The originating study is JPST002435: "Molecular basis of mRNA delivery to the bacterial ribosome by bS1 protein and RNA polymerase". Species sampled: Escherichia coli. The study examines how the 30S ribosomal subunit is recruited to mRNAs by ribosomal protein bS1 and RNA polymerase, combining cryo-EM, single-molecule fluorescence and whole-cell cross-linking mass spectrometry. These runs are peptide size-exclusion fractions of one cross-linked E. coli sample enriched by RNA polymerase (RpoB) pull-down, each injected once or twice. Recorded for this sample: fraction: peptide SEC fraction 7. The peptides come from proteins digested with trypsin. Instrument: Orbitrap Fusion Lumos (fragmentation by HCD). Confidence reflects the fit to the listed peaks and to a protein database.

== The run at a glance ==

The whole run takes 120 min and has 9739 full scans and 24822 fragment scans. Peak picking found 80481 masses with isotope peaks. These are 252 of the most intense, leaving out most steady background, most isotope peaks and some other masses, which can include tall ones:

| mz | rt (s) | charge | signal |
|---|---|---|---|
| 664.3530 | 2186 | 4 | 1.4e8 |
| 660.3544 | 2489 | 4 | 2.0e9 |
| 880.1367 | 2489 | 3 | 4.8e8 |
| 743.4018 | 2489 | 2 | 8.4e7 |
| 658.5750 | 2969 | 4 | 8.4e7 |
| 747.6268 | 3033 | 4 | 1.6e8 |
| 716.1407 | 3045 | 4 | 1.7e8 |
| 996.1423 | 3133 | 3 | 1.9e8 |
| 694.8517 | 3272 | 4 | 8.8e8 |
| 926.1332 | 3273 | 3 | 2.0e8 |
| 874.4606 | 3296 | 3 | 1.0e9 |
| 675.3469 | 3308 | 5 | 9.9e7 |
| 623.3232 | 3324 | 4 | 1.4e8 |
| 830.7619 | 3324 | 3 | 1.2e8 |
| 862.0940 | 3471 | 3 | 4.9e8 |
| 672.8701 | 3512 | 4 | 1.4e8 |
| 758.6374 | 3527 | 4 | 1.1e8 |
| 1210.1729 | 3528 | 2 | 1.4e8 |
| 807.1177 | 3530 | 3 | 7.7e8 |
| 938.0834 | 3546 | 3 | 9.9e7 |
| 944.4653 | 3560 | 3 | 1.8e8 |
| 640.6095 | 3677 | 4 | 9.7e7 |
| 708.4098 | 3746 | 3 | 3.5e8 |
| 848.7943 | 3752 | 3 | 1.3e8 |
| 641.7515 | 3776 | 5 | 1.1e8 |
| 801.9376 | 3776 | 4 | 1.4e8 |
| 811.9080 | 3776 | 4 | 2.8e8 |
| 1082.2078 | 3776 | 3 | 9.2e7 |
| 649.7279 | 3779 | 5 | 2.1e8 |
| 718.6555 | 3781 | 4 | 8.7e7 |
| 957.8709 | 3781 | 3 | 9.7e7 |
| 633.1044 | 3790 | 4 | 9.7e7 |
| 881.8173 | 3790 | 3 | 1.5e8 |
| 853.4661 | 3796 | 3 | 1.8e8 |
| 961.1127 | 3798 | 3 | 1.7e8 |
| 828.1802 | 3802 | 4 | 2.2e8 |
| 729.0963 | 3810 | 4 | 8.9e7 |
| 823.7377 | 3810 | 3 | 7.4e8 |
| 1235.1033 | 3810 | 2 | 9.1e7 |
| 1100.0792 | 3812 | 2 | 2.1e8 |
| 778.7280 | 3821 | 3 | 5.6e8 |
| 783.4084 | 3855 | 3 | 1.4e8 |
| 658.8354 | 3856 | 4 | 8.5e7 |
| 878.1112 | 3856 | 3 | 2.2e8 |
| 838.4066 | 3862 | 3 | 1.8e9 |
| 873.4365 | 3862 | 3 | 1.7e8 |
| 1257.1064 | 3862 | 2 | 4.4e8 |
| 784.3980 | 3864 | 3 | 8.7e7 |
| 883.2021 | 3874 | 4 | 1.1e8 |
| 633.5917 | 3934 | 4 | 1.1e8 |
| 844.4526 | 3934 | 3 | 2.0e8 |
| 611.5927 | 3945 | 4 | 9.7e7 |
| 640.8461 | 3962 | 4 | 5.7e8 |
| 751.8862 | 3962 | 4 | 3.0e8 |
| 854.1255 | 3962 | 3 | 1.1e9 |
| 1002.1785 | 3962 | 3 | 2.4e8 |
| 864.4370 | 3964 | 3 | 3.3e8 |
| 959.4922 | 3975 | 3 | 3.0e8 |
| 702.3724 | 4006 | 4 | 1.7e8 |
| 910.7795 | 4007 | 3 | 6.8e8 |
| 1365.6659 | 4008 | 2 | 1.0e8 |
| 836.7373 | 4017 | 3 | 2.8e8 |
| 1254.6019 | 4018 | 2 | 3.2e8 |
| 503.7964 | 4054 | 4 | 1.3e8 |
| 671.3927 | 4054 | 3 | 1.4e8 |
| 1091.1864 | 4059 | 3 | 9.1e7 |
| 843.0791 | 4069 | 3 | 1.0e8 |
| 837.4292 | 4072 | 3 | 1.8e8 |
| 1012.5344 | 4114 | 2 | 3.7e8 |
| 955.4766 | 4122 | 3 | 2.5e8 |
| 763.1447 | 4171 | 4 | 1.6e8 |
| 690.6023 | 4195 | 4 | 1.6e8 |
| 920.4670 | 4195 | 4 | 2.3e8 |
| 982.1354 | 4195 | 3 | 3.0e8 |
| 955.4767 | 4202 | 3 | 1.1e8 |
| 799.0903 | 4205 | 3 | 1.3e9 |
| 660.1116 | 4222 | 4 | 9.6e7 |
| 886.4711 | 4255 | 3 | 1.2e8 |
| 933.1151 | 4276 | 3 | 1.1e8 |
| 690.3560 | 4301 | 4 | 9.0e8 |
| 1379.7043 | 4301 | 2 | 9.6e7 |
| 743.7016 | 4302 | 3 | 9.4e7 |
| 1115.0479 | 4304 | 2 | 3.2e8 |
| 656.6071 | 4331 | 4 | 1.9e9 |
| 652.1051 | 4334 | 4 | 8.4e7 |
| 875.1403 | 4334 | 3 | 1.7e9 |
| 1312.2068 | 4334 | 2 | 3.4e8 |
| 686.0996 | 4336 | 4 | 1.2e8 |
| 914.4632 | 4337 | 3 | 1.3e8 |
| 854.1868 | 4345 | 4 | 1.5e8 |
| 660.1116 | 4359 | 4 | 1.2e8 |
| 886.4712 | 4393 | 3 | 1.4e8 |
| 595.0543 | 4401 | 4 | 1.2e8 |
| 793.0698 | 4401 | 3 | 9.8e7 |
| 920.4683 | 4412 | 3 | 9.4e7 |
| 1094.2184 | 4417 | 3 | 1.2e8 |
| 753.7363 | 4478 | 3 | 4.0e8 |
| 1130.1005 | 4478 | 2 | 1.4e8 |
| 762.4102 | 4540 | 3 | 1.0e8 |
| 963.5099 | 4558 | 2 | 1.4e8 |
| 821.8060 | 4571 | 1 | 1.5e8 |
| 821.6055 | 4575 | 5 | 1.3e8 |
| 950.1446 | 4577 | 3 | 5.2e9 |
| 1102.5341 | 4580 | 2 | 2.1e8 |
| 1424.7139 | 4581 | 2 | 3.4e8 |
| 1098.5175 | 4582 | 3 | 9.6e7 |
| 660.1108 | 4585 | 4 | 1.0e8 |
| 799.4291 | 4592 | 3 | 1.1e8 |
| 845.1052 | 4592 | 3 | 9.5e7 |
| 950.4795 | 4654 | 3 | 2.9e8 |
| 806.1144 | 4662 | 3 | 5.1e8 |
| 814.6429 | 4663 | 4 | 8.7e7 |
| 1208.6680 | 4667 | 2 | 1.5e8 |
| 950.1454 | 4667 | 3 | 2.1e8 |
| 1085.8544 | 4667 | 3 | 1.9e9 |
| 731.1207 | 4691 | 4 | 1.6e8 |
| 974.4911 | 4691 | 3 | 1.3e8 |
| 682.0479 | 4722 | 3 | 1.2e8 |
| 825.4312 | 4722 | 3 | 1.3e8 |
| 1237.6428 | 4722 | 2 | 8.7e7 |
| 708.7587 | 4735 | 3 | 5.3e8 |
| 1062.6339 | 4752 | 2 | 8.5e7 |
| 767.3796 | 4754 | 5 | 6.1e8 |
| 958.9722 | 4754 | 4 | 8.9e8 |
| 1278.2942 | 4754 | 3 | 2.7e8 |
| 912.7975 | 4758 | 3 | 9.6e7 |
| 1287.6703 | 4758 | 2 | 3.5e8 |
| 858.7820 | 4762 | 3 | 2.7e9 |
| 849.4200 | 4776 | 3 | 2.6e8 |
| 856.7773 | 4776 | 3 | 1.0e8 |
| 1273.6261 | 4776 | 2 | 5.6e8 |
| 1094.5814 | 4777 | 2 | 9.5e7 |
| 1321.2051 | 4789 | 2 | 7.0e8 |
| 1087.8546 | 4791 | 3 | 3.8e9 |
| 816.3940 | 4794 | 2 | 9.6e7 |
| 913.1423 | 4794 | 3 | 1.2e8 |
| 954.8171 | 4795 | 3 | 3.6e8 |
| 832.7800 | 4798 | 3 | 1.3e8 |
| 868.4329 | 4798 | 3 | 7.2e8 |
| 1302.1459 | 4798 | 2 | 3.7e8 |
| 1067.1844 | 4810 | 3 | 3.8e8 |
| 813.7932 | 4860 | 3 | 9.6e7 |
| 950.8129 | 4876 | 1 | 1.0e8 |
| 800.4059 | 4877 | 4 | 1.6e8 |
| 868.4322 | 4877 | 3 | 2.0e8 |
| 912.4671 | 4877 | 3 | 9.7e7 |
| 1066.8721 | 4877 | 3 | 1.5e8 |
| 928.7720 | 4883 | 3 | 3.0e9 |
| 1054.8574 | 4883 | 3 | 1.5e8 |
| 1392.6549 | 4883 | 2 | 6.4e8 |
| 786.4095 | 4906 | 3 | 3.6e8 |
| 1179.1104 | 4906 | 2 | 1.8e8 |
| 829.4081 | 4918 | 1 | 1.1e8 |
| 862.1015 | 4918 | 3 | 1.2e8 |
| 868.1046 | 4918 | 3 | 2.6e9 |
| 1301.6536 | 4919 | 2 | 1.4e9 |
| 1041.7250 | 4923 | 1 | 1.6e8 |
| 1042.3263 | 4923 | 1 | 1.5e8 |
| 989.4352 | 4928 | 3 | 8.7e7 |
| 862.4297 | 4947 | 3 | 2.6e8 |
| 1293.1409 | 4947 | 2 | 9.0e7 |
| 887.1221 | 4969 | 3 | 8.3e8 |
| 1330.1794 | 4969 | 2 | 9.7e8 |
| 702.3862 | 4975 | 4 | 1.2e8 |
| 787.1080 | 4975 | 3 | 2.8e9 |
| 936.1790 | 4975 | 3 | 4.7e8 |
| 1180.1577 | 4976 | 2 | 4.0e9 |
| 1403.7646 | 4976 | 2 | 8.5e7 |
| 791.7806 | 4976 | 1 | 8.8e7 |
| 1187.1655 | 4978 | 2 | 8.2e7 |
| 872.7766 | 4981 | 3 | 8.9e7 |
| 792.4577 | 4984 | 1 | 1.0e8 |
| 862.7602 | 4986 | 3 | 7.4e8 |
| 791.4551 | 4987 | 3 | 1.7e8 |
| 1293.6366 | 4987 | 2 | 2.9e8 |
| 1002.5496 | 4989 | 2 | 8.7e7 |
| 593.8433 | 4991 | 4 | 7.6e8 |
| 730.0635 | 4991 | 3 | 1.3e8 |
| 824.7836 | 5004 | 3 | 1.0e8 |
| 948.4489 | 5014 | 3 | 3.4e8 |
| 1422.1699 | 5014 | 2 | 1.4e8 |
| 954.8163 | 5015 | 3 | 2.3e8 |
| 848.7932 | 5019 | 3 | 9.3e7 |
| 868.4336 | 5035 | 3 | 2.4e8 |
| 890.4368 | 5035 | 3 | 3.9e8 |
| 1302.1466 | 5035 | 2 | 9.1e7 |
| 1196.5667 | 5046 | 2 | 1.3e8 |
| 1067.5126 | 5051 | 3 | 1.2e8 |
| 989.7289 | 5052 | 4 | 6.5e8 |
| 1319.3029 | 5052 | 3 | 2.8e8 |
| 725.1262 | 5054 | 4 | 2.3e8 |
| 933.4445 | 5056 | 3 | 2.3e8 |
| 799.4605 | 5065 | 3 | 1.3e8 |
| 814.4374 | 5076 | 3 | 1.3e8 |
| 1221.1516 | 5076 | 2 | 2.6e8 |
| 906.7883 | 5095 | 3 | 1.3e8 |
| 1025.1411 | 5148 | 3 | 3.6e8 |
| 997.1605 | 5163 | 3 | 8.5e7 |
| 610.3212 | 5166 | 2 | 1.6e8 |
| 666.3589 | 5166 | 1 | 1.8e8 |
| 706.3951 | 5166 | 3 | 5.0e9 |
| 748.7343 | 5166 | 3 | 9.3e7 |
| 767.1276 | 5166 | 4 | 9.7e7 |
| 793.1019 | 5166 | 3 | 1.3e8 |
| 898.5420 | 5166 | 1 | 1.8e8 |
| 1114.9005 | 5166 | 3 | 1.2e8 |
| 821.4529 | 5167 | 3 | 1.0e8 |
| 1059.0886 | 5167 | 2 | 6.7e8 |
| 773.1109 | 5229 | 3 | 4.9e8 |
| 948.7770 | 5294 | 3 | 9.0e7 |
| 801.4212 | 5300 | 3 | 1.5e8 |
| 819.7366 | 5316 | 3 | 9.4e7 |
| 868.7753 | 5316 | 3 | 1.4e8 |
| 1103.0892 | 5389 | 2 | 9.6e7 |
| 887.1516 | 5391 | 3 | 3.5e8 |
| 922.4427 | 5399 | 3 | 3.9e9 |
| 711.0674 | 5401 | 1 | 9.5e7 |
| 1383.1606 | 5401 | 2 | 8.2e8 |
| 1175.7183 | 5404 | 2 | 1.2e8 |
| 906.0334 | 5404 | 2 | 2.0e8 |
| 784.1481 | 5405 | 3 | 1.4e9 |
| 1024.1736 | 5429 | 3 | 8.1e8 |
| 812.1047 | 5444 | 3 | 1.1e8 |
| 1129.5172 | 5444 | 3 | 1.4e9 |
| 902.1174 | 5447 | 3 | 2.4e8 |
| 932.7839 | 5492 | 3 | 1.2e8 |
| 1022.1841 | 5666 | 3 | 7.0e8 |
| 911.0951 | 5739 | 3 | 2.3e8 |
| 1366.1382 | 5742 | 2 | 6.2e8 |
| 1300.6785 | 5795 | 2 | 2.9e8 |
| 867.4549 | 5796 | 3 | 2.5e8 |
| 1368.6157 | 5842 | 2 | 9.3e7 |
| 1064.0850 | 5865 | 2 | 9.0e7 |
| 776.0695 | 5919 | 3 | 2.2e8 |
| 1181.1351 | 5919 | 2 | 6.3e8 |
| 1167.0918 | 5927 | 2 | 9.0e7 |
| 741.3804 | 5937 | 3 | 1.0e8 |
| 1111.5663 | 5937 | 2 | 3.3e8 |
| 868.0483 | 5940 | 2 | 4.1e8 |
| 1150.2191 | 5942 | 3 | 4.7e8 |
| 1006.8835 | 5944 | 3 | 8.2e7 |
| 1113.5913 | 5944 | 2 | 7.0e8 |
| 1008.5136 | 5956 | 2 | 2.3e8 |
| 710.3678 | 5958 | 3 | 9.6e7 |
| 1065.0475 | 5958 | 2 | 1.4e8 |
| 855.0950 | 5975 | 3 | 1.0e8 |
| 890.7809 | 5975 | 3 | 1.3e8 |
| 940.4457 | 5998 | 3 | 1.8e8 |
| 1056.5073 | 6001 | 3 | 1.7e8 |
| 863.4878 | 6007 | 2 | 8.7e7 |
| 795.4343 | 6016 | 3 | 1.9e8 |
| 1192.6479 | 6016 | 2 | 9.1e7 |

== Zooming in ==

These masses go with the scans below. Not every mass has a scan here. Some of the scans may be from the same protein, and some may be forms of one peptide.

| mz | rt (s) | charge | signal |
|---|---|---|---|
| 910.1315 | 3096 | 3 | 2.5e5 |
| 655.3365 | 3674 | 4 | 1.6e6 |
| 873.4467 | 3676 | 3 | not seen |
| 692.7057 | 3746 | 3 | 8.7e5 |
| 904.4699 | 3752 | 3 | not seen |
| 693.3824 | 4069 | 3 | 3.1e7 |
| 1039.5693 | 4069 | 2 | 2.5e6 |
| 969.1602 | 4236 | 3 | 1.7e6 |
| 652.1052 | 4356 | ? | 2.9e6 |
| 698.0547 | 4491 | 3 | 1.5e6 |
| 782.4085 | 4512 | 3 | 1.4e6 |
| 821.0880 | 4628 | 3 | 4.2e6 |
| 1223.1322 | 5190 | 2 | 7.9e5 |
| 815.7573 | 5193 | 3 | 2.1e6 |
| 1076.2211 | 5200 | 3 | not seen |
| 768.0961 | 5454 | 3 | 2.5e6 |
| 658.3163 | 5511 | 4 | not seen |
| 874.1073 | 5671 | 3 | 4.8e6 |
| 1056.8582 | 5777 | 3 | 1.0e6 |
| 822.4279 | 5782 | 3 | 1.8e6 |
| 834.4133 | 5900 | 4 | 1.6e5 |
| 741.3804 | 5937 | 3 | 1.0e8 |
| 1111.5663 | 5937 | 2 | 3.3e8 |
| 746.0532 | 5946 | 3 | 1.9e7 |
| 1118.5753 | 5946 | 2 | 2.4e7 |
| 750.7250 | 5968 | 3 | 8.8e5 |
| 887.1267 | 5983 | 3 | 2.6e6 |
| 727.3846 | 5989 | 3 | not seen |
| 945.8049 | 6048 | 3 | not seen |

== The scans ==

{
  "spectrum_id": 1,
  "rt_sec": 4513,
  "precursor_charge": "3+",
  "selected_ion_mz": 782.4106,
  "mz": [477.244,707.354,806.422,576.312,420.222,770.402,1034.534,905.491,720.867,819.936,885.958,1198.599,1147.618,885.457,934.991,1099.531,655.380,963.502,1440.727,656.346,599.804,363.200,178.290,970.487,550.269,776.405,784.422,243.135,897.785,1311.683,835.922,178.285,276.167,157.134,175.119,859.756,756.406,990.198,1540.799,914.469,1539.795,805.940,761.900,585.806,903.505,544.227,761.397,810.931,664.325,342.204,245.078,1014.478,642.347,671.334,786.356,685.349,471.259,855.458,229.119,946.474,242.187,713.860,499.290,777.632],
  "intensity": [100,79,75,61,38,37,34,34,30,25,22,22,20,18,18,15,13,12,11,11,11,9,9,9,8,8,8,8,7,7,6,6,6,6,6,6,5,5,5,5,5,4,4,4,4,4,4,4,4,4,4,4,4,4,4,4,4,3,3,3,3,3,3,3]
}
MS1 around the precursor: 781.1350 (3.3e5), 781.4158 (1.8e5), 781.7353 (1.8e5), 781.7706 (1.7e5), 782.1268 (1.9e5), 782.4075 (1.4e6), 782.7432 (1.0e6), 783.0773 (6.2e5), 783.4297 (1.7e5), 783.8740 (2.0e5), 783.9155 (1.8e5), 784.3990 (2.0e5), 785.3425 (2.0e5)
Best hit: ALKDAGVEADEVLEVVMVGGSTR (99%)
Source protein: Chaperone protein HscA (hscA, P0A6Z2)
Peak labels: 157.13 = a2, 175.12 = y1, 229.12 = internal VE, 242.19 = internal LK, 243.14 = internal LE, 245.08 = internal DE, 276.17 = y2, 342.20 = internal EVL, 363.20 = y3, 420.22 = y4, 477.24 = y5, 499.29 = b5, 550.27 = b11 2+, 576.31 = y6, 599.80 = b12 2+, 655.38 = b7, 656.35 = b13 2+, 707.35 = y7, 720.87 = b14 2+, 761.40 = b15-H2O 2+, 761.90 = b15-H2O 2+ isotope, 770.40 = b15 2+, 776.41 = precursor-H2O 3+, 784.42 = b8, 806.42 = y8, 810.93 = b16-H2O 2+, 819.94 = b16 2+, 855.46 = b9, 885.46 = b17 2+, 885.96 = b17 2+ isotope, 905.49 = y9, 934.99 = b18 2+, 963.50 = b19 2+, 970.49 = b10, 1034.53 = y10, 1099.53 = b11, 1147.62 = y11, 1198.60 = b12, 1311.68 = b13, 1440.73 = b14, 1539.80 = b15, 1540.80 = b15 isotope

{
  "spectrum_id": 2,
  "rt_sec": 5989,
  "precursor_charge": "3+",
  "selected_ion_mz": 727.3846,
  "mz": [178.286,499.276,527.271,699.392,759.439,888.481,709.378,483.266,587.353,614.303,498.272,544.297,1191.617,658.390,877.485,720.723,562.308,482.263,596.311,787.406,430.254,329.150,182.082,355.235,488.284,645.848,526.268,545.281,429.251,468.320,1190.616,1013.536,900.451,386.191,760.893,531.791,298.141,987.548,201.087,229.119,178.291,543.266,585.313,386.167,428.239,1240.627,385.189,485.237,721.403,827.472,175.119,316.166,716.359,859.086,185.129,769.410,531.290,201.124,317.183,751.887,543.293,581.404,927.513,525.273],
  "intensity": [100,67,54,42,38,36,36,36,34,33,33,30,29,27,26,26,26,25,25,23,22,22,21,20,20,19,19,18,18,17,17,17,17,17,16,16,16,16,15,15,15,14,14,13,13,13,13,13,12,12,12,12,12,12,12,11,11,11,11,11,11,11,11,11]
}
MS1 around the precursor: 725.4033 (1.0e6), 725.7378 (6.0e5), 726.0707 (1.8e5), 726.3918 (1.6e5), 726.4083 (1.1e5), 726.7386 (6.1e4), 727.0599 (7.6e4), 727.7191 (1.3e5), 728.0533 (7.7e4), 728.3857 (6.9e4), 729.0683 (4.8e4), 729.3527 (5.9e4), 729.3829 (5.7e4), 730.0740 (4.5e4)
Best hit: ILQDEGLMISASVVQAPVFY (90%)
Source protein: USG-1 protein (usg, P08390)
Peak labels: 182.08 = y1, 329.15 = y2, 355.24 = b3, 525.27 = y4, 596.31 = y5, 769.41 = b7, 900.45 = b8, 1013.54 = b9, 1240.63 = b12-H2O

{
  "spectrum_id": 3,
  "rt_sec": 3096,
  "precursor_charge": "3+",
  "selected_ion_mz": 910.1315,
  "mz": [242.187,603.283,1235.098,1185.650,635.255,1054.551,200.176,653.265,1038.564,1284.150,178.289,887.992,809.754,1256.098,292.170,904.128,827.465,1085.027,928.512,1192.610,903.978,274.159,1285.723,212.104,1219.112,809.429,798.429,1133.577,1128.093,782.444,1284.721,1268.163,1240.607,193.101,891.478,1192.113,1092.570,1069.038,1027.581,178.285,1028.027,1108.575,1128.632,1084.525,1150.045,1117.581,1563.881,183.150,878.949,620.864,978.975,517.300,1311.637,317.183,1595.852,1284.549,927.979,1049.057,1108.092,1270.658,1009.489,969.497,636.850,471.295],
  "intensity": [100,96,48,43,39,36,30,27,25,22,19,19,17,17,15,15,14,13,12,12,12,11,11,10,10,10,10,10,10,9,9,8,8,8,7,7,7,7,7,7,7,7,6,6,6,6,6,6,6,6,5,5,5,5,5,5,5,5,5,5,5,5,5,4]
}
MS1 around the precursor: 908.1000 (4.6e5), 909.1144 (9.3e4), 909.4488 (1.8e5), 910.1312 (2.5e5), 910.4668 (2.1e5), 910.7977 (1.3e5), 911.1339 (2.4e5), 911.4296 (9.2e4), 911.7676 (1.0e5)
Best hit: unassigned

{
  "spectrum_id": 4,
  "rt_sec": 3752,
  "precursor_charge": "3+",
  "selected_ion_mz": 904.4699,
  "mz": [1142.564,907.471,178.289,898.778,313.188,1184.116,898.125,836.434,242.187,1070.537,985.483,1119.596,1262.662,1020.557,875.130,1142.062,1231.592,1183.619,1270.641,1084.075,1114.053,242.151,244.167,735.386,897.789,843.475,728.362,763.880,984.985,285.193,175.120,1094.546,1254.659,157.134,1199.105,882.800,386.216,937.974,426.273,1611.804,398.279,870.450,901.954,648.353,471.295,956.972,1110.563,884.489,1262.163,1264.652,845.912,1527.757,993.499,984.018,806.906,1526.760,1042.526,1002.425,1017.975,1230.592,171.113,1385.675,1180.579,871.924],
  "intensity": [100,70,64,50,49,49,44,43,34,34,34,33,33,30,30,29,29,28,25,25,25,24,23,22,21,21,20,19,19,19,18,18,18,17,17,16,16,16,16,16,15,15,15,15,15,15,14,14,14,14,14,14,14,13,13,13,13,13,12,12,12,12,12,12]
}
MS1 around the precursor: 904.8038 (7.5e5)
Best hit: STGVEASIQVKPSYGLTDSEIASMIK (90%)
Source protein: Chaperone protein HscA (hscA, P0A6Z2)
Peak labels: 242.19 = y2-H2O, 870.45 = y16 2+, 984.02 = y18 2+, 993.50 = y9, 1084.08 = y20 2+, 1094.55 = y10, 1119.60 = y21 2+, 1184.12 = y22 2+, 1262.16 = y24 2+, 1262.66 = y24 2+ isotope, 1264.65 = y12, 1611.80 = y15

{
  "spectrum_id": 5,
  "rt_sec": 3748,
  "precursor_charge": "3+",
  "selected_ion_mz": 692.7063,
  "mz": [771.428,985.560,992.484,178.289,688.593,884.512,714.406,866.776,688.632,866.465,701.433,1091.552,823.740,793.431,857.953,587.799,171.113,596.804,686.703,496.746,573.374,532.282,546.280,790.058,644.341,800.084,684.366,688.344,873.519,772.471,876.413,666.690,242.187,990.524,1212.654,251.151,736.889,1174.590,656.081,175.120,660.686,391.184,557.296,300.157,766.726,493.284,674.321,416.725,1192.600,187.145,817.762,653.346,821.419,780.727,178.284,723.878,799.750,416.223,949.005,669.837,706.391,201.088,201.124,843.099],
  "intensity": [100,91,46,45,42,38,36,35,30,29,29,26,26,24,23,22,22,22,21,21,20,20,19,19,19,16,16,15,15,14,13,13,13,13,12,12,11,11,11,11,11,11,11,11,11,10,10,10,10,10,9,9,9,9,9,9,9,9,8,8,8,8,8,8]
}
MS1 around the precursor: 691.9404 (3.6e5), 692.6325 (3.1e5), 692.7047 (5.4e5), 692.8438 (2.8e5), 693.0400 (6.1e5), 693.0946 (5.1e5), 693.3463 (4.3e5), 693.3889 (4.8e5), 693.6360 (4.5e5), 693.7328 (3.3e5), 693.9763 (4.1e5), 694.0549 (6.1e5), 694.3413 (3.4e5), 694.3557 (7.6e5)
Best hit: LHIGDGLDNGVTIGPLIDEK (90%)
Source protein: Succinate-semialdehyde dehydrogenase [NADP(+)] GabD (gabD, P25526)
Peak labels: 171.11 = internal IG, 201.12 = internal VT, 251.15 = b2, 391.18 = y3, 493.28 = y9 2+, 496.75 = b10 2+, 546.28 = b11 2+, 587.80 = b12-H2O 2+, 596.80 = b12 2+, 644.34 = b13-H2O 2+, 653.35 = b13 2+, 686.70 = precursor-H2O 3+, 706.39 = b7, 714.41 = y6, 771.43 = y7, 821.42 = b8, 884.51 = y8, 985.56 = y9, 992.48 = b10, 1091.55 = b11, 1174.59 = b12-H2O, 1192.60 = b12

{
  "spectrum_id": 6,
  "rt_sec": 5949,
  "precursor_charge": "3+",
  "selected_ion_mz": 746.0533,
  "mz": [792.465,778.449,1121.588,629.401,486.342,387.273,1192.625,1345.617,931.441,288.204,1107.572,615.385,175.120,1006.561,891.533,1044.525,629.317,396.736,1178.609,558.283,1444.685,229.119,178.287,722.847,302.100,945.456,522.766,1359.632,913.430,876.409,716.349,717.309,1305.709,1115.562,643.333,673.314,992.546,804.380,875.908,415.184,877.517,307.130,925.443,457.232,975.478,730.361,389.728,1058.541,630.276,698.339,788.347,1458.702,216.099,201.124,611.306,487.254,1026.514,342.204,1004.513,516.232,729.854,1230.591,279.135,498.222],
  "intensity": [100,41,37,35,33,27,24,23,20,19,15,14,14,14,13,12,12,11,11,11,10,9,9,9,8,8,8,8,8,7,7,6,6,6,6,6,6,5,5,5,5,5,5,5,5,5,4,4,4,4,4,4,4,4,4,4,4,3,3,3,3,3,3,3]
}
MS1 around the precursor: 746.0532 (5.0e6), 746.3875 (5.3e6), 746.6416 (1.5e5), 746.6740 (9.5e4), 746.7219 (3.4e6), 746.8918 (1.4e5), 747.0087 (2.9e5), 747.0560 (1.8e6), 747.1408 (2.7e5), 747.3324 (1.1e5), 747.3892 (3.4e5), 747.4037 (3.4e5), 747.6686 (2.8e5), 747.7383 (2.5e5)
Best hit: LDLDTASSQLADDVYE[Methyl]VVLR (85%)
Source protein: Protein-export protein SecB (secB, P0AG88)
Peak labels: 175.12 = y1, 201.12 = a2, 216.10 = internal SQ, 229.12 = b2, 279.14 = internal YE[Methyl]-CO, 288.20 = y2, 302.10 = internal ADD, 307.13 = internal YE[Methyl], 342.20 = b3, 387.27 = y3, 396.74 = y6 2+, 415.18 = internal LADD, 457.23 = b4, 486.34 = y4, 558.28 = b5, 611.31 = b6-H2O, 629.32 = b6, 629.40 = y5, 698.34 = b7-H2O, 716.35 = b7, 792.47 = y6, 891.53 = y7, 913.43 = b9-H2O, 931.44 = b9, 1004.51 = y18 2+, 1006.56 = y8, 1026.51 = b10-H2O, 1044.53 = b10, 1115.56 = b11, 1121.59 = y9, 1192.63 = y10, 1230.59 = b12, 1305.71 = y11, 1345.62 = b13, 1444.69 = b14

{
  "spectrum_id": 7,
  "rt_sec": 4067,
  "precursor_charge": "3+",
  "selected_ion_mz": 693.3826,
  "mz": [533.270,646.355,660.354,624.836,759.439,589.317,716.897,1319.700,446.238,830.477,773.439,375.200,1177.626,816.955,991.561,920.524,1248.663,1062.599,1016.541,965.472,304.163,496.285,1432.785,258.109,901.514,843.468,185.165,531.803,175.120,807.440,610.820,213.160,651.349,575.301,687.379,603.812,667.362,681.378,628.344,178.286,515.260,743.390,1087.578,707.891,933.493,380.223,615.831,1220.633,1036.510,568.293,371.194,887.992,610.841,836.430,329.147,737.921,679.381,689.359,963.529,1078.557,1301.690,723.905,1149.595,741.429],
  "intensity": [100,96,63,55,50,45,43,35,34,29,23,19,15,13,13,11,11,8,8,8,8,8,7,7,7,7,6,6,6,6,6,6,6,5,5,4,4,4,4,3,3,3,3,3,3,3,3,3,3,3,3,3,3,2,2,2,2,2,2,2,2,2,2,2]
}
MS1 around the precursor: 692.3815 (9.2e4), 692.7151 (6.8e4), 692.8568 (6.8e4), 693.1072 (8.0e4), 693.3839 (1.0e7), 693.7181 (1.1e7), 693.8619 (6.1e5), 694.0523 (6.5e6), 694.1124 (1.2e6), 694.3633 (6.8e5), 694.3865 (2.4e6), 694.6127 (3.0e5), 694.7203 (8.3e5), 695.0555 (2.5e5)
Best hit: VLESLHGALAADAALLSAAER (99%)
Source protein: Chaperone protein HscA (hscA, P0A6Z2)
Peak labels: 175.12 = y1, 185.17 = a2, 213.16 = b2, 258.11 = internal AAD, 304.16 = y2, 329.15 = internal AADA, 371.19 = internal LAAD, 375.20 = y3, 380.22 = y7 2+, 446.24 = y4, 496.29 = b10 2+, 515.26 = y5-H2O, 531.80 = b11 2+, 533.27 = y5, 589.32 = b12 2+, 615.83 = b13-H2O 2+, 624.84 = b13 2+, 628.34 = y6-H2O, 646.36 = y6, 651.35 = b14-H2O 2+, 660.35 = b14 2+, 679.38 = b6, 687.38 = precursor-H2O 3+, 707.89 = b15-H2O 2+, 716.90 = b15 2+, 741.43 = y7-H2O, 759.44 = y7, 773.44 = b16 2+, 807.44 = b8, 816.96 = b17 2+, 830.48 = y8, 843.47 = b18-H2O 2+, 887.99 = b19 2+, 901.51 = y9, 920.52 = b9, 933.49 = y19 2+, 991.56 = b10, 1016.54 = y10, 1062.60 = b11, 1087.58 = y11, 1177.63 = b12, 1248.66 = b13, 1301.69 = b14-H2O, 1319.70 = b14, 1432.79 = b15

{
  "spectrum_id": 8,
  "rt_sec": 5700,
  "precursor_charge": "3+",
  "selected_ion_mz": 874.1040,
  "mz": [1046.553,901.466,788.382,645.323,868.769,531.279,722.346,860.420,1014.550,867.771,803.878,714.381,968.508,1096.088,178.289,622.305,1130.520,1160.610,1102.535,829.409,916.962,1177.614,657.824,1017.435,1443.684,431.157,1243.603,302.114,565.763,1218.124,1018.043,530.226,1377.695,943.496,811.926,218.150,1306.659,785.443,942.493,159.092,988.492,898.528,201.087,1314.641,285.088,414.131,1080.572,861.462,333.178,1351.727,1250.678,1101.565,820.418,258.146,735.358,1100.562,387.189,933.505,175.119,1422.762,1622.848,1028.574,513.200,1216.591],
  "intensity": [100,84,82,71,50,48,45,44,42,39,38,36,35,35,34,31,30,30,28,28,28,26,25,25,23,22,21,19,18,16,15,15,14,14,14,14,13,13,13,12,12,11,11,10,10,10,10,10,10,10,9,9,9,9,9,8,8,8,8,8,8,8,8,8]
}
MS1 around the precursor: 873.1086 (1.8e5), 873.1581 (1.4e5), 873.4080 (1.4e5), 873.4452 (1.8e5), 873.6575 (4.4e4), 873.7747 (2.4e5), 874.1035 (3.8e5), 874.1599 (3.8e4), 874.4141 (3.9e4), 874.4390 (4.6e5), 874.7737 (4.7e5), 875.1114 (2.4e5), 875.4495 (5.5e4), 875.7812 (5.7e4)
Best hit: SAVEQQMNELLAEYLLE[Methyl]NPTDAK (90%)
Source protein: DNA gyrase subunit B (gyrB, P0AES7)
Peak labels: 218.15 = y2, 258.15 = b3, 333.18 = y3, 387.19 = b4, 531.28 = y5, 645.32 = y6, 788.38 = y7, 901.47 = y8, 1014.55 = y9, 1017.44 = b9, 1130.52 = b10, 1177.61 = y10, 1243.60 = b11, 1306.66 = y11, 1314.64 = b12, 1377.70 = y12, 1443.68 = b13

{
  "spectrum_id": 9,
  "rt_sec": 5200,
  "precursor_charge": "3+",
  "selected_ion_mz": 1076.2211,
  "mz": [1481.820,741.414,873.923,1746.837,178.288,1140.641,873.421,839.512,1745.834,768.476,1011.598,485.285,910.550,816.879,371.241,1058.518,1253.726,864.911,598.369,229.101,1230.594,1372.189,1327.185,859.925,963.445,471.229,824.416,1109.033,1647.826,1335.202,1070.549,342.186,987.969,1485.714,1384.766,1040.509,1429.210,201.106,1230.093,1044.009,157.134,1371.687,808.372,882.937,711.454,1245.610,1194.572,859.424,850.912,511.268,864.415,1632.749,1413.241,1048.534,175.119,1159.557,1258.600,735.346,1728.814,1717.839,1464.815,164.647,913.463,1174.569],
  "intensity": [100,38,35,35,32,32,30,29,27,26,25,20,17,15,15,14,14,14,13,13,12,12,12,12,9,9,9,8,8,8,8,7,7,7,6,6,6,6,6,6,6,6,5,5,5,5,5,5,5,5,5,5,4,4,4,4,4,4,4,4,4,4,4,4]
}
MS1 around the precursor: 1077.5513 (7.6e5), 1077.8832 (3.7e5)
Best hit: YPHLPYQFQASENGLPMIETAAGLLNPVR (99%)
Source protein: Chaperone protein HscA (hscA, P0A6Z2)
Peak labels: 175.12 = y1, 201.11 = internal PM-CO, 229.10 = internal PM, 342.19 = internal LPM, 371.24 = y3, 471.23 = internal PMIE, 485.29 = y4, 511.27 = b4, 598.37 = y5, 711.45 = y6, 735.35 = internal PYQFQA, 741.41 = y14 2+, 768.48 = y7, 808.37 = b14-NH3 2+, 816.88 = b14 2+, 839.51 = y8, 864.42 = b15-H2O 2+, 864.91 = b15-NH3 2+, 873.42 = b15 2+, 873.92 = b15 2+ isotope, 910.55 = y9, 1011.60 = y10, 1044.01 = b18 2+, 1070.55 = precursor-NH3 3+, 1140.64 = y11, 1174.57 = b9, 1194.57 = b21 2+, 1230.09 = b22 2+, 1230.59 = b22 2+ isotope, 1245.61 = b10, 1253.73 = y12, 1258.60 = b23 2+, 1371.69 = b25 2+, 1372.19 = b25 2+ isotope, 1384.77 = y13, 1481.82 = y14, 1632.75 = b14, 1717.84 = a15, 1728.81 = b15-NH3, 1745.83 = b15, 1746.84 = b15 isotope

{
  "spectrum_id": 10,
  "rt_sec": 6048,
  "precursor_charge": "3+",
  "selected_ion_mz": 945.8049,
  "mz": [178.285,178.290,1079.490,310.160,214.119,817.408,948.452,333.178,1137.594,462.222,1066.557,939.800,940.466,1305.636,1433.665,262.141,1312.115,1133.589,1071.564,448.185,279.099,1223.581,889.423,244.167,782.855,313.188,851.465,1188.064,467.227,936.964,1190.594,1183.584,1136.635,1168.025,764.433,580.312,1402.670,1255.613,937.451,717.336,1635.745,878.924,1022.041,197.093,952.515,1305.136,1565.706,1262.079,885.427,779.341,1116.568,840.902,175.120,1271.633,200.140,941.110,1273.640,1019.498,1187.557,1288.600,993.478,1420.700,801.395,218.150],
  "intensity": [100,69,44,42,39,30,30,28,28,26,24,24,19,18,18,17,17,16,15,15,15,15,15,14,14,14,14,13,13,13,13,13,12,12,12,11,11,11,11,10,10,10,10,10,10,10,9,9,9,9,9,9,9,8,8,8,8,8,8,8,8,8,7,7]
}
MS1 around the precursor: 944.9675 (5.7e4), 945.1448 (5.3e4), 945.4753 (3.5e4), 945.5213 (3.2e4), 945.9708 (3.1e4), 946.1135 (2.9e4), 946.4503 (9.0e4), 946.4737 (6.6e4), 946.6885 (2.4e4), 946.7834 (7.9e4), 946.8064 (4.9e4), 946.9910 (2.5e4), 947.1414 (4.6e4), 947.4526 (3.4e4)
Best hit: DFNALM[Oxidation]AGETSFLATLANTSALLYER (90%)
Source protein: Free methionine-R-sulfoxide reductase (msrC, P76270)
Peak labels: 175.12 = y1, 448.19 = b4, 467.23 = y3, 580.31 = y4, 764.43 = y6, 779.34 = b7, 851.47 = y7, 939.80 = precursor-H2O 3+, 952.52 = y8, 1066.56 = y9, 1137.59 = y10

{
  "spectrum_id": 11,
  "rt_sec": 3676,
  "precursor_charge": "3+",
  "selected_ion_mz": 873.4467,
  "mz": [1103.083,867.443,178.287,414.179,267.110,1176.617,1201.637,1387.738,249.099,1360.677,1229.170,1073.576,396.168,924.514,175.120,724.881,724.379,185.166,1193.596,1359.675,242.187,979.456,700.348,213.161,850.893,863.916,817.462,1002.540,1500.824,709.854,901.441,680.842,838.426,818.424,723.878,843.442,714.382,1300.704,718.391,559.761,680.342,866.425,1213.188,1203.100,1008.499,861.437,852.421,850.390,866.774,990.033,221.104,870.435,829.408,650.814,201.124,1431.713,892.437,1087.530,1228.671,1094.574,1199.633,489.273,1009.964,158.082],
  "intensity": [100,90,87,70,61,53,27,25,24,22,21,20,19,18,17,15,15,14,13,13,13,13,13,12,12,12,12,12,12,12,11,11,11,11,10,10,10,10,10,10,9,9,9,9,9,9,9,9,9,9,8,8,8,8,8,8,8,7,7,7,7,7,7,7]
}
Best hit: EHFPEMPIHLSVQANAVNWATVK (99%)
Source protein: tRNA hydroxylation protein P (trhP, P76403)
Peak labels: 201.12 = y4-NH3 2+, 249.10 = b2-H2O, 267.11 = b2, 396.17 = b3-H2O, 414.18 = b3, 559.76 = b9 2+, 650.81 = b11-H2O 2+, 700.35 = b12-H2O 2+, 718.39 = y6, 817.46 = y7, 867.44 = precursor-H2O 3+, 892.44 = b16-H2O 2+, 901.44 = b16 2+, 924.51 = y17 2+, 990.03 = y18 2+, 1002.54 = y9, 1073.58 = y10, 1094.57 = y20-NH3 2+, 1103.08 = y20 2+, 1176.62 = y21 2+, 1201.64 = y11, 1300.70 = y12, 1387.74 = y13, 1500.82 = y14

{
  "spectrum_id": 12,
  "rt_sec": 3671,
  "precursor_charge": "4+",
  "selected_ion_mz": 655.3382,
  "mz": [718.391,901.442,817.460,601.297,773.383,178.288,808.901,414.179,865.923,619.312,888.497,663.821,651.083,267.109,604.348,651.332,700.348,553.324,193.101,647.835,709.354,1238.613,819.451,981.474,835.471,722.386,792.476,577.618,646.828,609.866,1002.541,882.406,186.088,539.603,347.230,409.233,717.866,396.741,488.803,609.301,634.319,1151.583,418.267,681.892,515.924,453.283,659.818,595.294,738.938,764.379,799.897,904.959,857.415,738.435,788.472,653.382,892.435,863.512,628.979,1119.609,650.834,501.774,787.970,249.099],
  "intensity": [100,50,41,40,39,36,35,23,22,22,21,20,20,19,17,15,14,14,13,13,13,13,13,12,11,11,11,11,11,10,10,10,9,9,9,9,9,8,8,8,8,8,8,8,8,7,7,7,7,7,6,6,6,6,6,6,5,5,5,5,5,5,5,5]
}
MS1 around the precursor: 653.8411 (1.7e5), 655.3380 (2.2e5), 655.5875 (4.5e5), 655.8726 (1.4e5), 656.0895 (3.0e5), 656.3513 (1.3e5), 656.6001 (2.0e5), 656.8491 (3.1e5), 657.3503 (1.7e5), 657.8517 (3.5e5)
Same neutral mass as scan 11, at another charge and at about the same time. Recurring here: scan 11's b2, b3, b16 2+, y6, y7 and y9.
Best hit: EHFPEMPIHLSVQANAVNWATVK (99%)
Source protein: tRNA hydroxylation protein P (trhP, P76403)
Peak labels: 186.09 = internal AN, 249.10 = b2-H2O, 267.11 = b2, 347.23 = y3, 409.23 = y7 2+, 414.18 = b3, 418.27 = y4, 501.77 = y9 2+, 515.92 = b13 3+, 539.60 = b14 3+, 577.62 = b15 3+, 601.30 = b16 3+, 604.35 = y5, 634.32 = b17 3+, 650.83 = precursor-H2O 4+, 651.08 = precursor-NH3 4+, 651.33 = precursor-NH3 4+ isotope, 659.82 = b11 2+, 700.35 = b12-H2O 2+, 709.35 = b12 2+, 718.39 = y6, 764.38 = b13-H2O 2+, 773.38 = b13 2+, 799.90 = b14-H2O 2+, 808.90 = b14 2+, 817.46 = y7, 819.45 = y15 2+, 857.42 = b15-NH3 2+, 865.92 = b15 2+, 888.50 = y8, 892.44 = b16-H2O 2+, 901.44 = b16 2+, 1002.54 = y9

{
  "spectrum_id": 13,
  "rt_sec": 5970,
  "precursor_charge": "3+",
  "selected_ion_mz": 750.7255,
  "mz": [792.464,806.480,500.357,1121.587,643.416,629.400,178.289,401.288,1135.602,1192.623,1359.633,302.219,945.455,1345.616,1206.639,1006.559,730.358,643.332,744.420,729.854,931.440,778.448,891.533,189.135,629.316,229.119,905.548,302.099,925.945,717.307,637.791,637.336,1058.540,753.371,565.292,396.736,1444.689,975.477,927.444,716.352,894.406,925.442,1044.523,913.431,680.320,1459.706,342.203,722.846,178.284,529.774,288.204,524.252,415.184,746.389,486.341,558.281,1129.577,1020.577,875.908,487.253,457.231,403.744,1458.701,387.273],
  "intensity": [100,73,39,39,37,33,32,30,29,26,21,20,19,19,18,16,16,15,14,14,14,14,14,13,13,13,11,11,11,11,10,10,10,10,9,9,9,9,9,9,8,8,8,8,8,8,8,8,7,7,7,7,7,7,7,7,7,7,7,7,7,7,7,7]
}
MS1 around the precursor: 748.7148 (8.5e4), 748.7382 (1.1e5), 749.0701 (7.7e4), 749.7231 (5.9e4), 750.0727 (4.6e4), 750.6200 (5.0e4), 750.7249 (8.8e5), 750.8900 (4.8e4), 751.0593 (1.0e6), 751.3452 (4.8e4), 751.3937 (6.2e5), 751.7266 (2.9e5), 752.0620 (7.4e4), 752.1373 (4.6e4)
Best hit: no reliable match

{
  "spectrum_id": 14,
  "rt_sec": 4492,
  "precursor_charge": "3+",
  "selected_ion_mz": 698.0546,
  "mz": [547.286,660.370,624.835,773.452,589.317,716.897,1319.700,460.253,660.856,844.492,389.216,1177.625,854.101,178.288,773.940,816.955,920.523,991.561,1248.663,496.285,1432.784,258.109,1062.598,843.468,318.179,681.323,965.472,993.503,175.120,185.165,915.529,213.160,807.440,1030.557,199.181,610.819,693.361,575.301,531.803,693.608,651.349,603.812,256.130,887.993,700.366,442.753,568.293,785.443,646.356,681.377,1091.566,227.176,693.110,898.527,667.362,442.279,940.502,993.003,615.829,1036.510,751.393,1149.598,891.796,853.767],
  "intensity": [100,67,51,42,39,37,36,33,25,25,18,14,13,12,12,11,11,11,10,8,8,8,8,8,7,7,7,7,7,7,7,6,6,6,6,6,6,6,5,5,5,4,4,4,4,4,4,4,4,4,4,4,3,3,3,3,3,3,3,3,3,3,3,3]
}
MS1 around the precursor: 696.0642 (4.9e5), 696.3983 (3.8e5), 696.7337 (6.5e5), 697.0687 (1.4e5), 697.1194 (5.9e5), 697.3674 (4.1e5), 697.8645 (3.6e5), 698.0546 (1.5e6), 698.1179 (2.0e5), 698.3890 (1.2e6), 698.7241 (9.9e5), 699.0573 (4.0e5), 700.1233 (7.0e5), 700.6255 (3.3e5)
Relative to scan 7, this peptide measures about 14.02 Da heavier. Recurring here: scan 7's b13, b13 2+, b14, b15, b15 2+, b17 2+, b19 2+ and y1. Shifted by that mass: that scan's y2 to 318.18, y3 to 389.22, y4 to 460.25, y5 to 547.29, y6 to 660.37.
Best hit: VLESLHGALAADAALLSAAE[Methyl]R (90%)
Source protein: Chaperone protein HscA (hscA, P0A6Z2)
Peak labels: 175.12 = y1, 185.17 = a2, 199.18 = internal LL-CO, 213.16 = b2, 227.18 = internal LL, 258.11 = internal AAD, 318.18 = y2, 389.22 = y3, 460.25 = y4, 496.29 = b10 2+, 531.80 = b11 2+, 547.29 = y5, 589.32 = b12 2+, 615.83 = b13-H2O 2+, 624.84 = b13 2+, 651.35 = b14-H2O 2+, 660.37 = y6, 716.90 = b15 2+, 773.45 = y7, 807.44 = b8, 816.96 = b17 2+, 843.47 = b18-H2O 2+, 844.49 = y8, 887.99 = b19 2+, 915.53 = y9, 920.52 = b9, 940.50 = y19 2+, 991.56 = b10, 1030.56 = y10, 1062.60 = b11, 1177.63 = b12, 1248.66 = b13, 1319.70 = b14, 1432.78 = b15

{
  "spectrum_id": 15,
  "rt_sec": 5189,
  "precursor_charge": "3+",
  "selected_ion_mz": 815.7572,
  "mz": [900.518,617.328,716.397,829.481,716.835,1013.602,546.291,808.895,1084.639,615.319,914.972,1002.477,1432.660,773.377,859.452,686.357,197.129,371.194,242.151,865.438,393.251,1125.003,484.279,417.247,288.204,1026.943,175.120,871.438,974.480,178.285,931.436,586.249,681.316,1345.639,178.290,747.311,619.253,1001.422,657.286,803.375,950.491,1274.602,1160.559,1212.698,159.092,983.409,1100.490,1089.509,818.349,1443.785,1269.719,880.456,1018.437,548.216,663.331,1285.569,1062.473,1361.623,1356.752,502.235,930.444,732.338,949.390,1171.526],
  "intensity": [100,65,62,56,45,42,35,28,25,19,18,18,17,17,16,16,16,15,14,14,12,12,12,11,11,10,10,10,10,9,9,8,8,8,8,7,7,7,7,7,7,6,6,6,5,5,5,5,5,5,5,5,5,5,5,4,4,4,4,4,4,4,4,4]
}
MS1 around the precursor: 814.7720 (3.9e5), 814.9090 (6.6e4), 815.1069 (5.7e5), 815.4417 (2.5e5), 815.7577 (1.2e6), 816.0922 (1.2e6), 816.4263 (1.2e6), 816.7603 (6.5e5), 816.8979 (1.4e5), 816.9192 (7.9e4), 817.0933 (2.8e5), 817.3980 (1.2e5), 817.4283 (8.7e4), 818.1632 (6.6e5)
Best hit: IQELMAQGMSSGQAIALVAEELR (99%)
Source protein: UPF0181 protein YoaH (yoaH, P67340)
Peak labels: 175.12 = y1, 242.15 = b2, 288.20 = y2, 371.19 = b3, 417.25 = y3, 484.28 = b4, 502.24 = internal QELM, 546.29 = y4, 615.32 = b5, 617.33 = y5, 686.36 = b6, 716.40 = y6, 829.48 = y7, 871.44 = b8, 880.46 = y17 2+, 900.52 = y8, 974.48 = a9, 1002.48 = b9, 1013.60 = y9, 1084.64 = y10, 1089.51 = b10, 1212.70 = y11, 1269.72 = y12, 1356.75 = y13, 1361.62 = b13, 1432.66 = b14, 1443.79 = y14

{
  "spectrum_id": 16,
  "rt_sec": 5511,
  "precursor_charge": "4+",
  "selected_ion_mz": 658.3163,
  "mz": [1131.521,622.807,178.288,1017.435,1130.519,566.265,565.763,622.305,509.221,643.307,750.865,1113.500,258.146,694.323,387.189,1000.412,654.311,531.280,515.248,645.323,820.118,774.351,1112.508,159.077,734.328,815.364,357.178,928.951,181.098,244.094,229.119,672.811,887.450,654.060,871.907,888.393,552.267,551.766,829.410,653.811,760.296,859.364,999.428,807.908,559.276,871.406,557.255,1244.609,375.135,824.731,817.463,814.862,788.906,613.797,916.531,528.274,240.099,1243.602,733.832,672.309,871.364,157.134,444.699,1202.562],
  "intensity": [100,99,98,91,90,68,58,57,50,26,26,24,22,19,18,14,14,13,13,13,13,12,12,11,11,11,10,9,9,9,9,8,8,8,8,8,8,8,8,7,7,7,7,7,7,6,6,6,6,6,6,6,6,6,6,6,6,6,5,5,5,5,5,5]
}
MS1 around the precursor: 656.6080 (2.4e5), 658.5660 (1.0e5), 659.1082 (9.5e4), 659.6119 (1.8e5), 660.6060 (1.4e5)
Relative to scan 8, the neutral mass is about 9.95 Da heavier. The peaks in common include that scan's b3, b4, b9, b10, b11, y5 and y6.
Best hit: SAVEQQMNELLAEYLLENPTDAK with an aluminium ion in place of three protons (+23.958 Da); the site is not settled (90%)
Source protein: DNA gyrase subunit B (gyrB, P0AES7)
Peak labels: 159.08 = b2, 258.15 = b3, 357.18 = internal VEQ, 375.14 = internal MNE, 387.19 = b4, 515.25 = b5, 531.28 = y5, 643.31 = b6, 645.32 = y6, 653.81 = precursor-H2O 4+, 654.06 = precursor-NH3 4+, 654.31 = precursor-NH3 4+ isotope, 694.32 = y12 2+, 750.87 = y13 2+, 774.35 = b7, 871.36 = b8-NH3, 887.45 = y8, 888.39 = b8, 928.95 = y16 2+, 999.43 = b9-H2O, 1000.41 = b9-NH3, 1017.44 = b9, 1112.51 = b10-H2O, 1113.50 = b10-NH3, 1130.52 = b10, 1131.52 = b10 isotope, 1243.60 = b11, 1244.61 = b11 isotope

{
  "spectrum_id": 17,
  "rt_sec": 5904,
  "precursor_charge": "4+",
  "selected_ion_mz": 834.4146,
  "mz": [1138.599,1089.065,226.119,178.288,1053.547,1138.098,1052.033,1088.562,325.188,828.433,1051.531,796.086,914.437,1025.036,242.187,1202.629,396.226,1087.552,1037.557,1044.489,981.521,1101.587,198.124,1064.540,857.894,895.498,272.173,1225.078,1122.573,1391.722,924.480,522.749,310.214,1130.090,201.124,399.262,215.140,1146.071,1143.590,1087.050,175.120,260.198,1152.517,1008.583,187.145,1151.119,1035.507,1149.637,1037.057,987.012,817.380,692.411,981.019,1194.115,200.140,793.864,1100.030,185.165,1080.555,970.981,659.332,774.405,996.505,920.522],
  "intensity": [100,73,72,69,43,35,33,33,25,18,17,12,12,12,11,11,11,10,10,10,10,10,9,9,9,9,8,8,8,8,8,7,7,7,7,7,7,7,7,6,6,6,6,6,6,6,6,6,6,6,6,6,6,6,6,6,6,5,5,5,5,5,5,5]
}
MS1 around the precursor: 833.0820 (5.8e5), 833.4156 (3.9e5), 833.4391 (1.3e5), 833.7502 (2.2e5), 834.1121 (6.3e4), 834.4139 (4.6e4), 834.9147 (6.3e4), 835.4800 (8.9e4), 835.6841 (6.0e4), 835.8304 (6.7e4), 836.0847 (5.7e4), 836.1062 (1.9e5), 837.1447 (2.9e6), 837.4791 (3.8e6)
Best hit: IVYDPSVISYEQLLQVFWENHDPAQGMR (90%)
Source protein: Peptide methionine sulfoxide reductase MsrA (msrA, Q8XCG3)
Peak labels: 175.12 = y1, 185.17 = a2, 659.33 = y6, 774.41 = b7, 793.86 = y13 2+, 857.89 = y14 2+, 914.44 = y15 2+, 970.98 = y16 2+

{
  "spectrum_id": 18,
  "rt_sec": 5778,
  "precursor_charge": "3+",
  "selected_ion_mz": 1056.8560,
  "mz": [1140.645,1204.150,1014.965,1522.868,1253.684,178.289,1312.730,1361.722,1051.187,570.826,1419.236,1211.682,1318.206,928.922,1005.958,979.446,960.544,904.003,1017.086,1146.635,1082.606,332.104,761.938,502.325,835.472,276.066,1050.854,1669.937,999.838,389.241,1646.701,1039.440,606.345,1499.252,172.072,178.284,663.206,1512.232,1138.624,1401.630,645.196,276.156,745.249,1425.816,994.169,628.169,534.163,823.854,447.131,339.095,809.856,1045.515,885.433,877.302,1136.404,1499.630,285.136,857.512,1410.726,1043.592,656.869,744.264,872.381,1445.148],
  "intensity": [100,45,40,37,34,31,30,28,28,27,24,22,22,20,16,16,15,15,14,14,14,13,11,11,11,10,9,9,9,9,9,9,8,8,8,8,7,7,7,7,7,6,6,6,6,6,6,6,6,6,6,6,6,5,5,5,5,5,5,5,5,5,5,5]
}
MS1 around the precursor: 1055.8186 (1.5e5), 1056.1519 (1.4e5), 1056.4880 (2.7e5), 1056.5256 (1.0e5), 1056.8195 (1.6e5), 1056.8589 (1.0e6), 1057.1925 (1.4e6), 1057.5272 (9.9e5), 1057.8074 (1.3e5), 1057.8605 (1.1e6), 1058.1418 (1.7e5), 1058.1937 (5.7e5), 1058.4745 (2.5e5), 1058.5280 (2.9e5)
Best hit: GNC[Carbamidomethyl]DSEVDQMLLHFPITAPWQQVLLEK (99%)
Source protein: Phosphodiesterase YfcE (yfcE, P67097)
Peak labels: 172.07 = b2, 276.07 = internal C[Carbamidomethyl]D, 276.16 = y2, 285.14 = internal HF, 332.10 = b3, 389.24 = y3, 447.13 = b4, 502.33 = y4, 534.16 = b5, 570.83 = y9 2+, 606.35 = y10 2+, 645.20 = b6-H2O, 656.87 = y11 2+, 663.21 = b6, 744.26 = b7-H2O, 745.25 = b7-NH3, 761.94 = y13 2+, 823.85 = b14 2+, 835.47 = y14 2+, 857.51 = y7, 872.38 = b15 2+, 877.30 = b8, 904.00 = y15 2+, 928.92 = b16 2+, 960.54 = y16 2+, 979.45 = b17 2+, 999.84 = y25 3+, 1005.96 = b18-H2O 2+, 1014.97 = b18 2+, 1017.09 = y17 2+, 1043.59 = y8, 1050.85 = precursor-H2O 3+, 1051.19 = precursor-NH3 3+, 1082.61 = y18 2+, 1136.40 = b10, 1140.65 = y9, 1146.64 = y19 2+, 1204.15 = y20 2+, 1211.68 = y10, 1253.68 = y21 2+, 1312.73 = y11, 1318.21 = y22 2+, 1361.72 = y23 2+, 1410.73 = y24-NH3 2+, 1419.24 = y24 2+, 1425.82 = y12, 1499.25 = y25 2+, 1499.63 = b13, 1522.87 = y13, 1646.70 = b14, 1669.94 = y14

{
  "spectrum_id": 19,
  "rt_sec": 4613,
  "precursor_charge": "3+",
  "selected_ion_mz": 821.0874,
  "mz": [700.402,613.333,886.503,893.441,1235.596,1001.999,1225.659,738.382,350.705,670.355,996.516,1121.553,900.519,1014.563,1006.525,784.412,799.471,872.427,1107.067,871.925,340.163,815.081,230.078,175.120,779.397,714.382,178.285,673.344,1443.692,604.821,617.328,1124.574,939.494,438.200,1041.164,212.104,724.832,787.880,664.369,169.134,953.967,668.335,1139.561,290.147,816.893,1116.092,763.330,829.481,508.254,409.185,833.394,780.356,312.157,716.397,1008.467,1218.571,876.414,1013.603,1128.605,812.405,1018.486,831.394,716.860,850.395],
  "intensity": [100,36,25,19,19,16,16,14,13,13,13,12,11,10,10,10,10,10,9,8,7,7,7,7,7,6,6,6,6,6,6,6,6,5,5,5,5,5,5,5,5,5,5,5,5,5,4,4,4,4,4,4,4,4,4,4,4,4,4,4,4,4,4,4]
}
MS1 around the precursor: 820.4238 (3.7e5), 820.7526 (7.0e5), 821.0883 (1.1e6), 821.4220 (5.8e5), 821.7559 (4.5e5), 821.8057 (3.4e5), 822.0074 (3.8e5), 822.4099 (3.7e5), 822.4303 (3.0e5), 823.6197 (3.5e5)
Best hit: DNPPQDLIDLNPNQSVPTLVDR as its M+1 isotope (90%)
Source protein: Stringent starvation protein A (sspA, P0ACA5)
Peak labels: 175.12 = y1, 212.10 = internal NP, 230.08 = b2, 290.15 = y2, 340.16 = internal PNQ, 350.71 = y6 2+, 438.20 = internal PPQD, 604.82 = y11-NH3 2+, 613.33 = y11 2+, 664.37 = internal PPQDLI, 670.36 = y12 2+, 700.40 = y6, 763.33 = b7-NH3, 780.36 = b7, 784.41 = y14 2+, 799.47 = y7, 815.08 = precursor-NH3 3+, 876.41 = b8-NH3, 886.50 = y8, 893.44 = b8, 1008.47 = b9, 1014.56 = y9, 1116.09 = y20 2+, 1121.55 = b10, 1128.61 = y10, 1218.57 = b11-NH3, 1225.66 = y11, 1235.60 = b11

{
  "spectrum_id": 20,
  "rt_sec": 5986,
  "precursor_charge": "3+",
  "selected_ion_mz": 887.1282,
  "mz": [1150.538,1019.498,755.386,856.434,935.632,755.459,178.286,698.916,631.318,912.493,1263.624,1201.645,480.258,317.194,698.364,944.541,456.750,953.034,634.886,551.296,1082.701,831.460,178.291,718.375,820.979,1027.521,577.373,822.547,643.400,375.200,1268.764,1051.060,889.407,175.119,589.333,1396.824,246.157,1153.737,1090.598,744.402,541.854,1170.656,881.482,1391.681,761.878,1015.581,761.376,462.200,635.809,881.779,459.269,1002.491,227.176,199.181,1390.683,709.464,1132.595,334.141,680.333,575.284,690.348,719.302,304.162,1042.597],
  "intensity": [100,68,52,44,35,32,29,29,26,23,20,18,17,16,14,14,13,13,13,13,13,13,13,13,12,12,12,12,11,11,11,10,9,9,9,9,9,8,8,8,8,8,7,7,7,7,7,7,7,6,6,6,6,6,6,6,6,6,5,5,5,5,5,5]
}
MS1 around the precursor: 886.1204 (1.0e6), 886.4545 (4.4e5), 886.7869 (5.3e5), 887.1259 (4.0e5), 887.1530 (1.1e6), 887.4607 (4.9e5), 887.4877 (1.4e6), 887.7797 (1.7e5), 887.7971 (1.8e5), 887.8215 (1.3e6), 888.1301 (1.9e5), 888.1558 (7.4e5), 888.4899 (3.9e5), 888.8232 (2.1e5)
Best hit: SEGW[Dioxidation]NIAVLGATGAVGEALLETLAER (35%)
Source protein: USG-1 protein (usg, P08390), if the peptide is right
Peak labels: 175.12 = y1, 304.16 = y2, 375.20 = y3, 589.33 = y5, 718.38 = y6, 719.30 = b6, 831.46 = y7, 889.41 = b8, 944.54 = y8, 1002.49 = b9, 1015.58 = y9, 1201.65 = y11

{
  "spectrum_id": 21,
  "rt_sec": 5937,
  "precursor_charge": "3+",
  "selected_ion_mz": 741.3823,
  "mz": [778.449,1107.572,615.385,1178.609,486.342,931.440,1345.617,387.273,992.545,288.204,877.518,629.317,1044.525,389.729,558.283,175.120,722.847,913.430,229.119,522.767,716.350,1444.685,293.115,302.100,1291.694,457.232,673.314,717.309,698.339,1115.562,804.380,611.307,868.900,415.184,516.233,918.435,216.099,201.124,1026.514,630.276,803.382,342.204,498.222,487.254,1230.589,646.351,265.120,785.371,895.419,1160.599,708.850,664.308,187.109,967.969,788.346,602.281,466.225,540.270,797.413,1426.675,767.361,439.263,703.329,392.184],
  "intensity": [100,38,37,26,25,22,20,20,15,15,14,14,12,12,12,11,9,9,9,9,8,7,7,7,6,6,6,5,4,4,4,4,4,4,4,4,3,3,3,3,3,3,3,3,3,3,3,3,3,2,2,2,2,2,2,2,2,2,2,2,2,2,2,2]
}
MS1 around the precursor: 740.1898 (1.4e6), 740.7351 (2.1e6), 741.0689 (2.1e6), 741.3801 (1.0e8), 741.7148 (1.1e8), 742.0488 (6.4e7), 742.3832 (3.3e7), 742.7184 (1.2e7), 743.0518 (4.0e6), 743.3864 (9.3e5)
Compared with scan 6, the neutral mass is about 14.01 Da lighter. The peaks in common include that scan's b11, b12, b13, b14, y1, y2, y3 and y4. Moved by the same mass, divided by the ion's charge: scan 6's y5 to 615.39, y6 to 778.45, y6 2+ to 389.73, y7 to 877.52, y8 to 992.55.
Best hit: LDLDTASSQLADDVYEVVLR (99%)
Source protein: Protein-export protein SecB (secB, P0AG88)
Peak labels: 175.12 = y1, 201.12 = a2, 216.10 = internal SQ, 229.12 = b2, 265.12 = internal YE-CO, 288.20 = y2, 293.12 = internal YE, 302.10 = internal ADD, 342.20 = b3, 387.27 = y3, 389.73 = y6 2+, 392.18 = internal VYE, 415.18 = internal LADD, 439.26 = y7 2+, 457.23 = b4, 486.34 = y4, 540.27 = b5-H2O, 558.28 = b5, 611.31 = b6-H2O, 615.39 = y5, 629.32 = b6, 646.35 = y11 2+, 698.34 = b7-H2O, 716.35 = b7, 778.45 = y6, 785.37 = b8-H2O, 797.41 = y14 2+, 803.38 = b8, 877.52 = y7, 913.43 = b9-H2O, 931.44 = b9, 992.55 = y8, 1026.51 = b10-H2O, 1044.53 = b10, 1107.57 = y9, 1115.56 = b11, 1160.60 = y10-H2O, 1178.61 = y10, 1230.59 = b12, 1291.69 = y11, 1345.62 = b13, 1426.68 = b14-H2O, 1444.69 = b14

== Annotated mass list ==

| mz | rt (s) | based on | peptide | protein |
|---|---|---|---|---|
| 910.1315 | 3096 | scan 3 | unknown | - |
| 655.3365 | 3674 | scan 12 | EHFPEMPIHLSVQANAVNWATVK | trhP |
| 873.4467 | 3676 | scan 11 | EHFPEMPIHLSVQANAVNWATVK | trhP |
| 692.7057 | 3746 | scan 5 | LHIGDGLDNGVTIGPLIDEK | gabD |
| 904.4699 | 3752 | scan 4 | STGVEASIQVKPSYGLTDSEIASMIK | hscA |
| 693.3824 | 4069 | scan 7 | VLESLHGALAADAALLSAAER | hscA |
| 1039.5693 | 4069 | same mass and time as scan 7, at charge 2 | VLESLHGALAADAALLSAAER | hscA |
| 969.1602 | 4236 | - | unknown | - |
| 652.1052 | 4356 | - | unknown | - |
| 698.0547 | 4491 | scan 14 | VLESLHGALAADAALLSAAE[Methyl]R | hscA |
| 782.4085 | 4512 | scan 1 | ALKDAGVEADEVLEVVMVGGSTR | hscA |
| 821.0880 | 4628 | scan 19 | DNPPQDLIDLNPNQSVPTLVDR as its M+1 isotope | sspA |
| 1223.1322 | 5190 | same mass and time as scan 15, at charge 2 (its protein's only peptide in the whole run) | IQELMAQGMSSGQAIALVAEELR | yoaH (rests on one peptide) |
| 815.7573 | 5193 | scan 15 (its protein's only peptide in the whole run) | IQELMAQGMSSGQAIALVAEELR | yoaH (rests on one peptide) |
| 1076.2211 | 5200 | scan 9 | YPHLPYQFQASENGLPMIETAAGLLNPVR | hscA |
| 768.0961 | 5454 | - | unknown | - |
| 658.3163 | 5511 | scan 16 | SAVEQQMNELLAEYLLENPTDAK and an aluminium ion in place of three protons (+23.958 Da), position not fixed by the fragments | gyrB |
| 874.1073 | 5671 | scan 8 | SAVEQQMNELLAEYLLE[Methyl]NPTDAK | gyrB |
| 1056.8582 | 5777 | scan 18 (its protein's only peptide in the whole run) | GNC[Carbamidomethyl]DSEVDQMLLHFPITAPWQQVLLEK | yfcE (rests on one peptide) |
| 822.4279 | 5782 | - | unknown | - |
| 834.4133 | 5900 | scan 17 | IVYDPSVISYEQLLQVFWENHDPAQGMR | msrA |
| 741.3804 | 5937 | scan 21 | LDLDTASSQLADDVYEVVLR | secB |
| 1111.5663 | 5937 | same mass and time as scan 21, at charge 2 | LDLDTASSQLADDVYEVVLR | secB |
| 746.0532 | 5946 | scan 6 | LDLDTASSQLADDVYE[Methyl]VVLR | secB |
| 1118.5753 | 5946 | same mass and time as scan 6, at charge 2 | LDLDTASSQLADDVYE[Methyl]VVLR | secB |
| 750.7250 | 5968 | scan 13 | unknown | - |
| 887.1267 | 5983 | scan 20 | SEGW[Dioxidation]NIAVLGATGAVGEALLETLAER (only a guess) | usg, if the peptide is right |
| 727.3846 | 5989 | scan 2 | ILQDEGLMISASVVQAPVFY | usg |
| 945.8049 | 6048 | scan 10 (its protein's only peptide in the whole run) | DFNALM[Oxidation]AGETSFLATLANTSALLYER | msrC (rests on one peptide) |

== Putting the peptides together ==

- Scans 1, 4, 7, 9 and 14: 4 peptides of Chaperone protein HscA (hscA, P0A6Z2). These scans cover residues 100-128, 318-340, 489-514 and 539-559 of its 616 residues.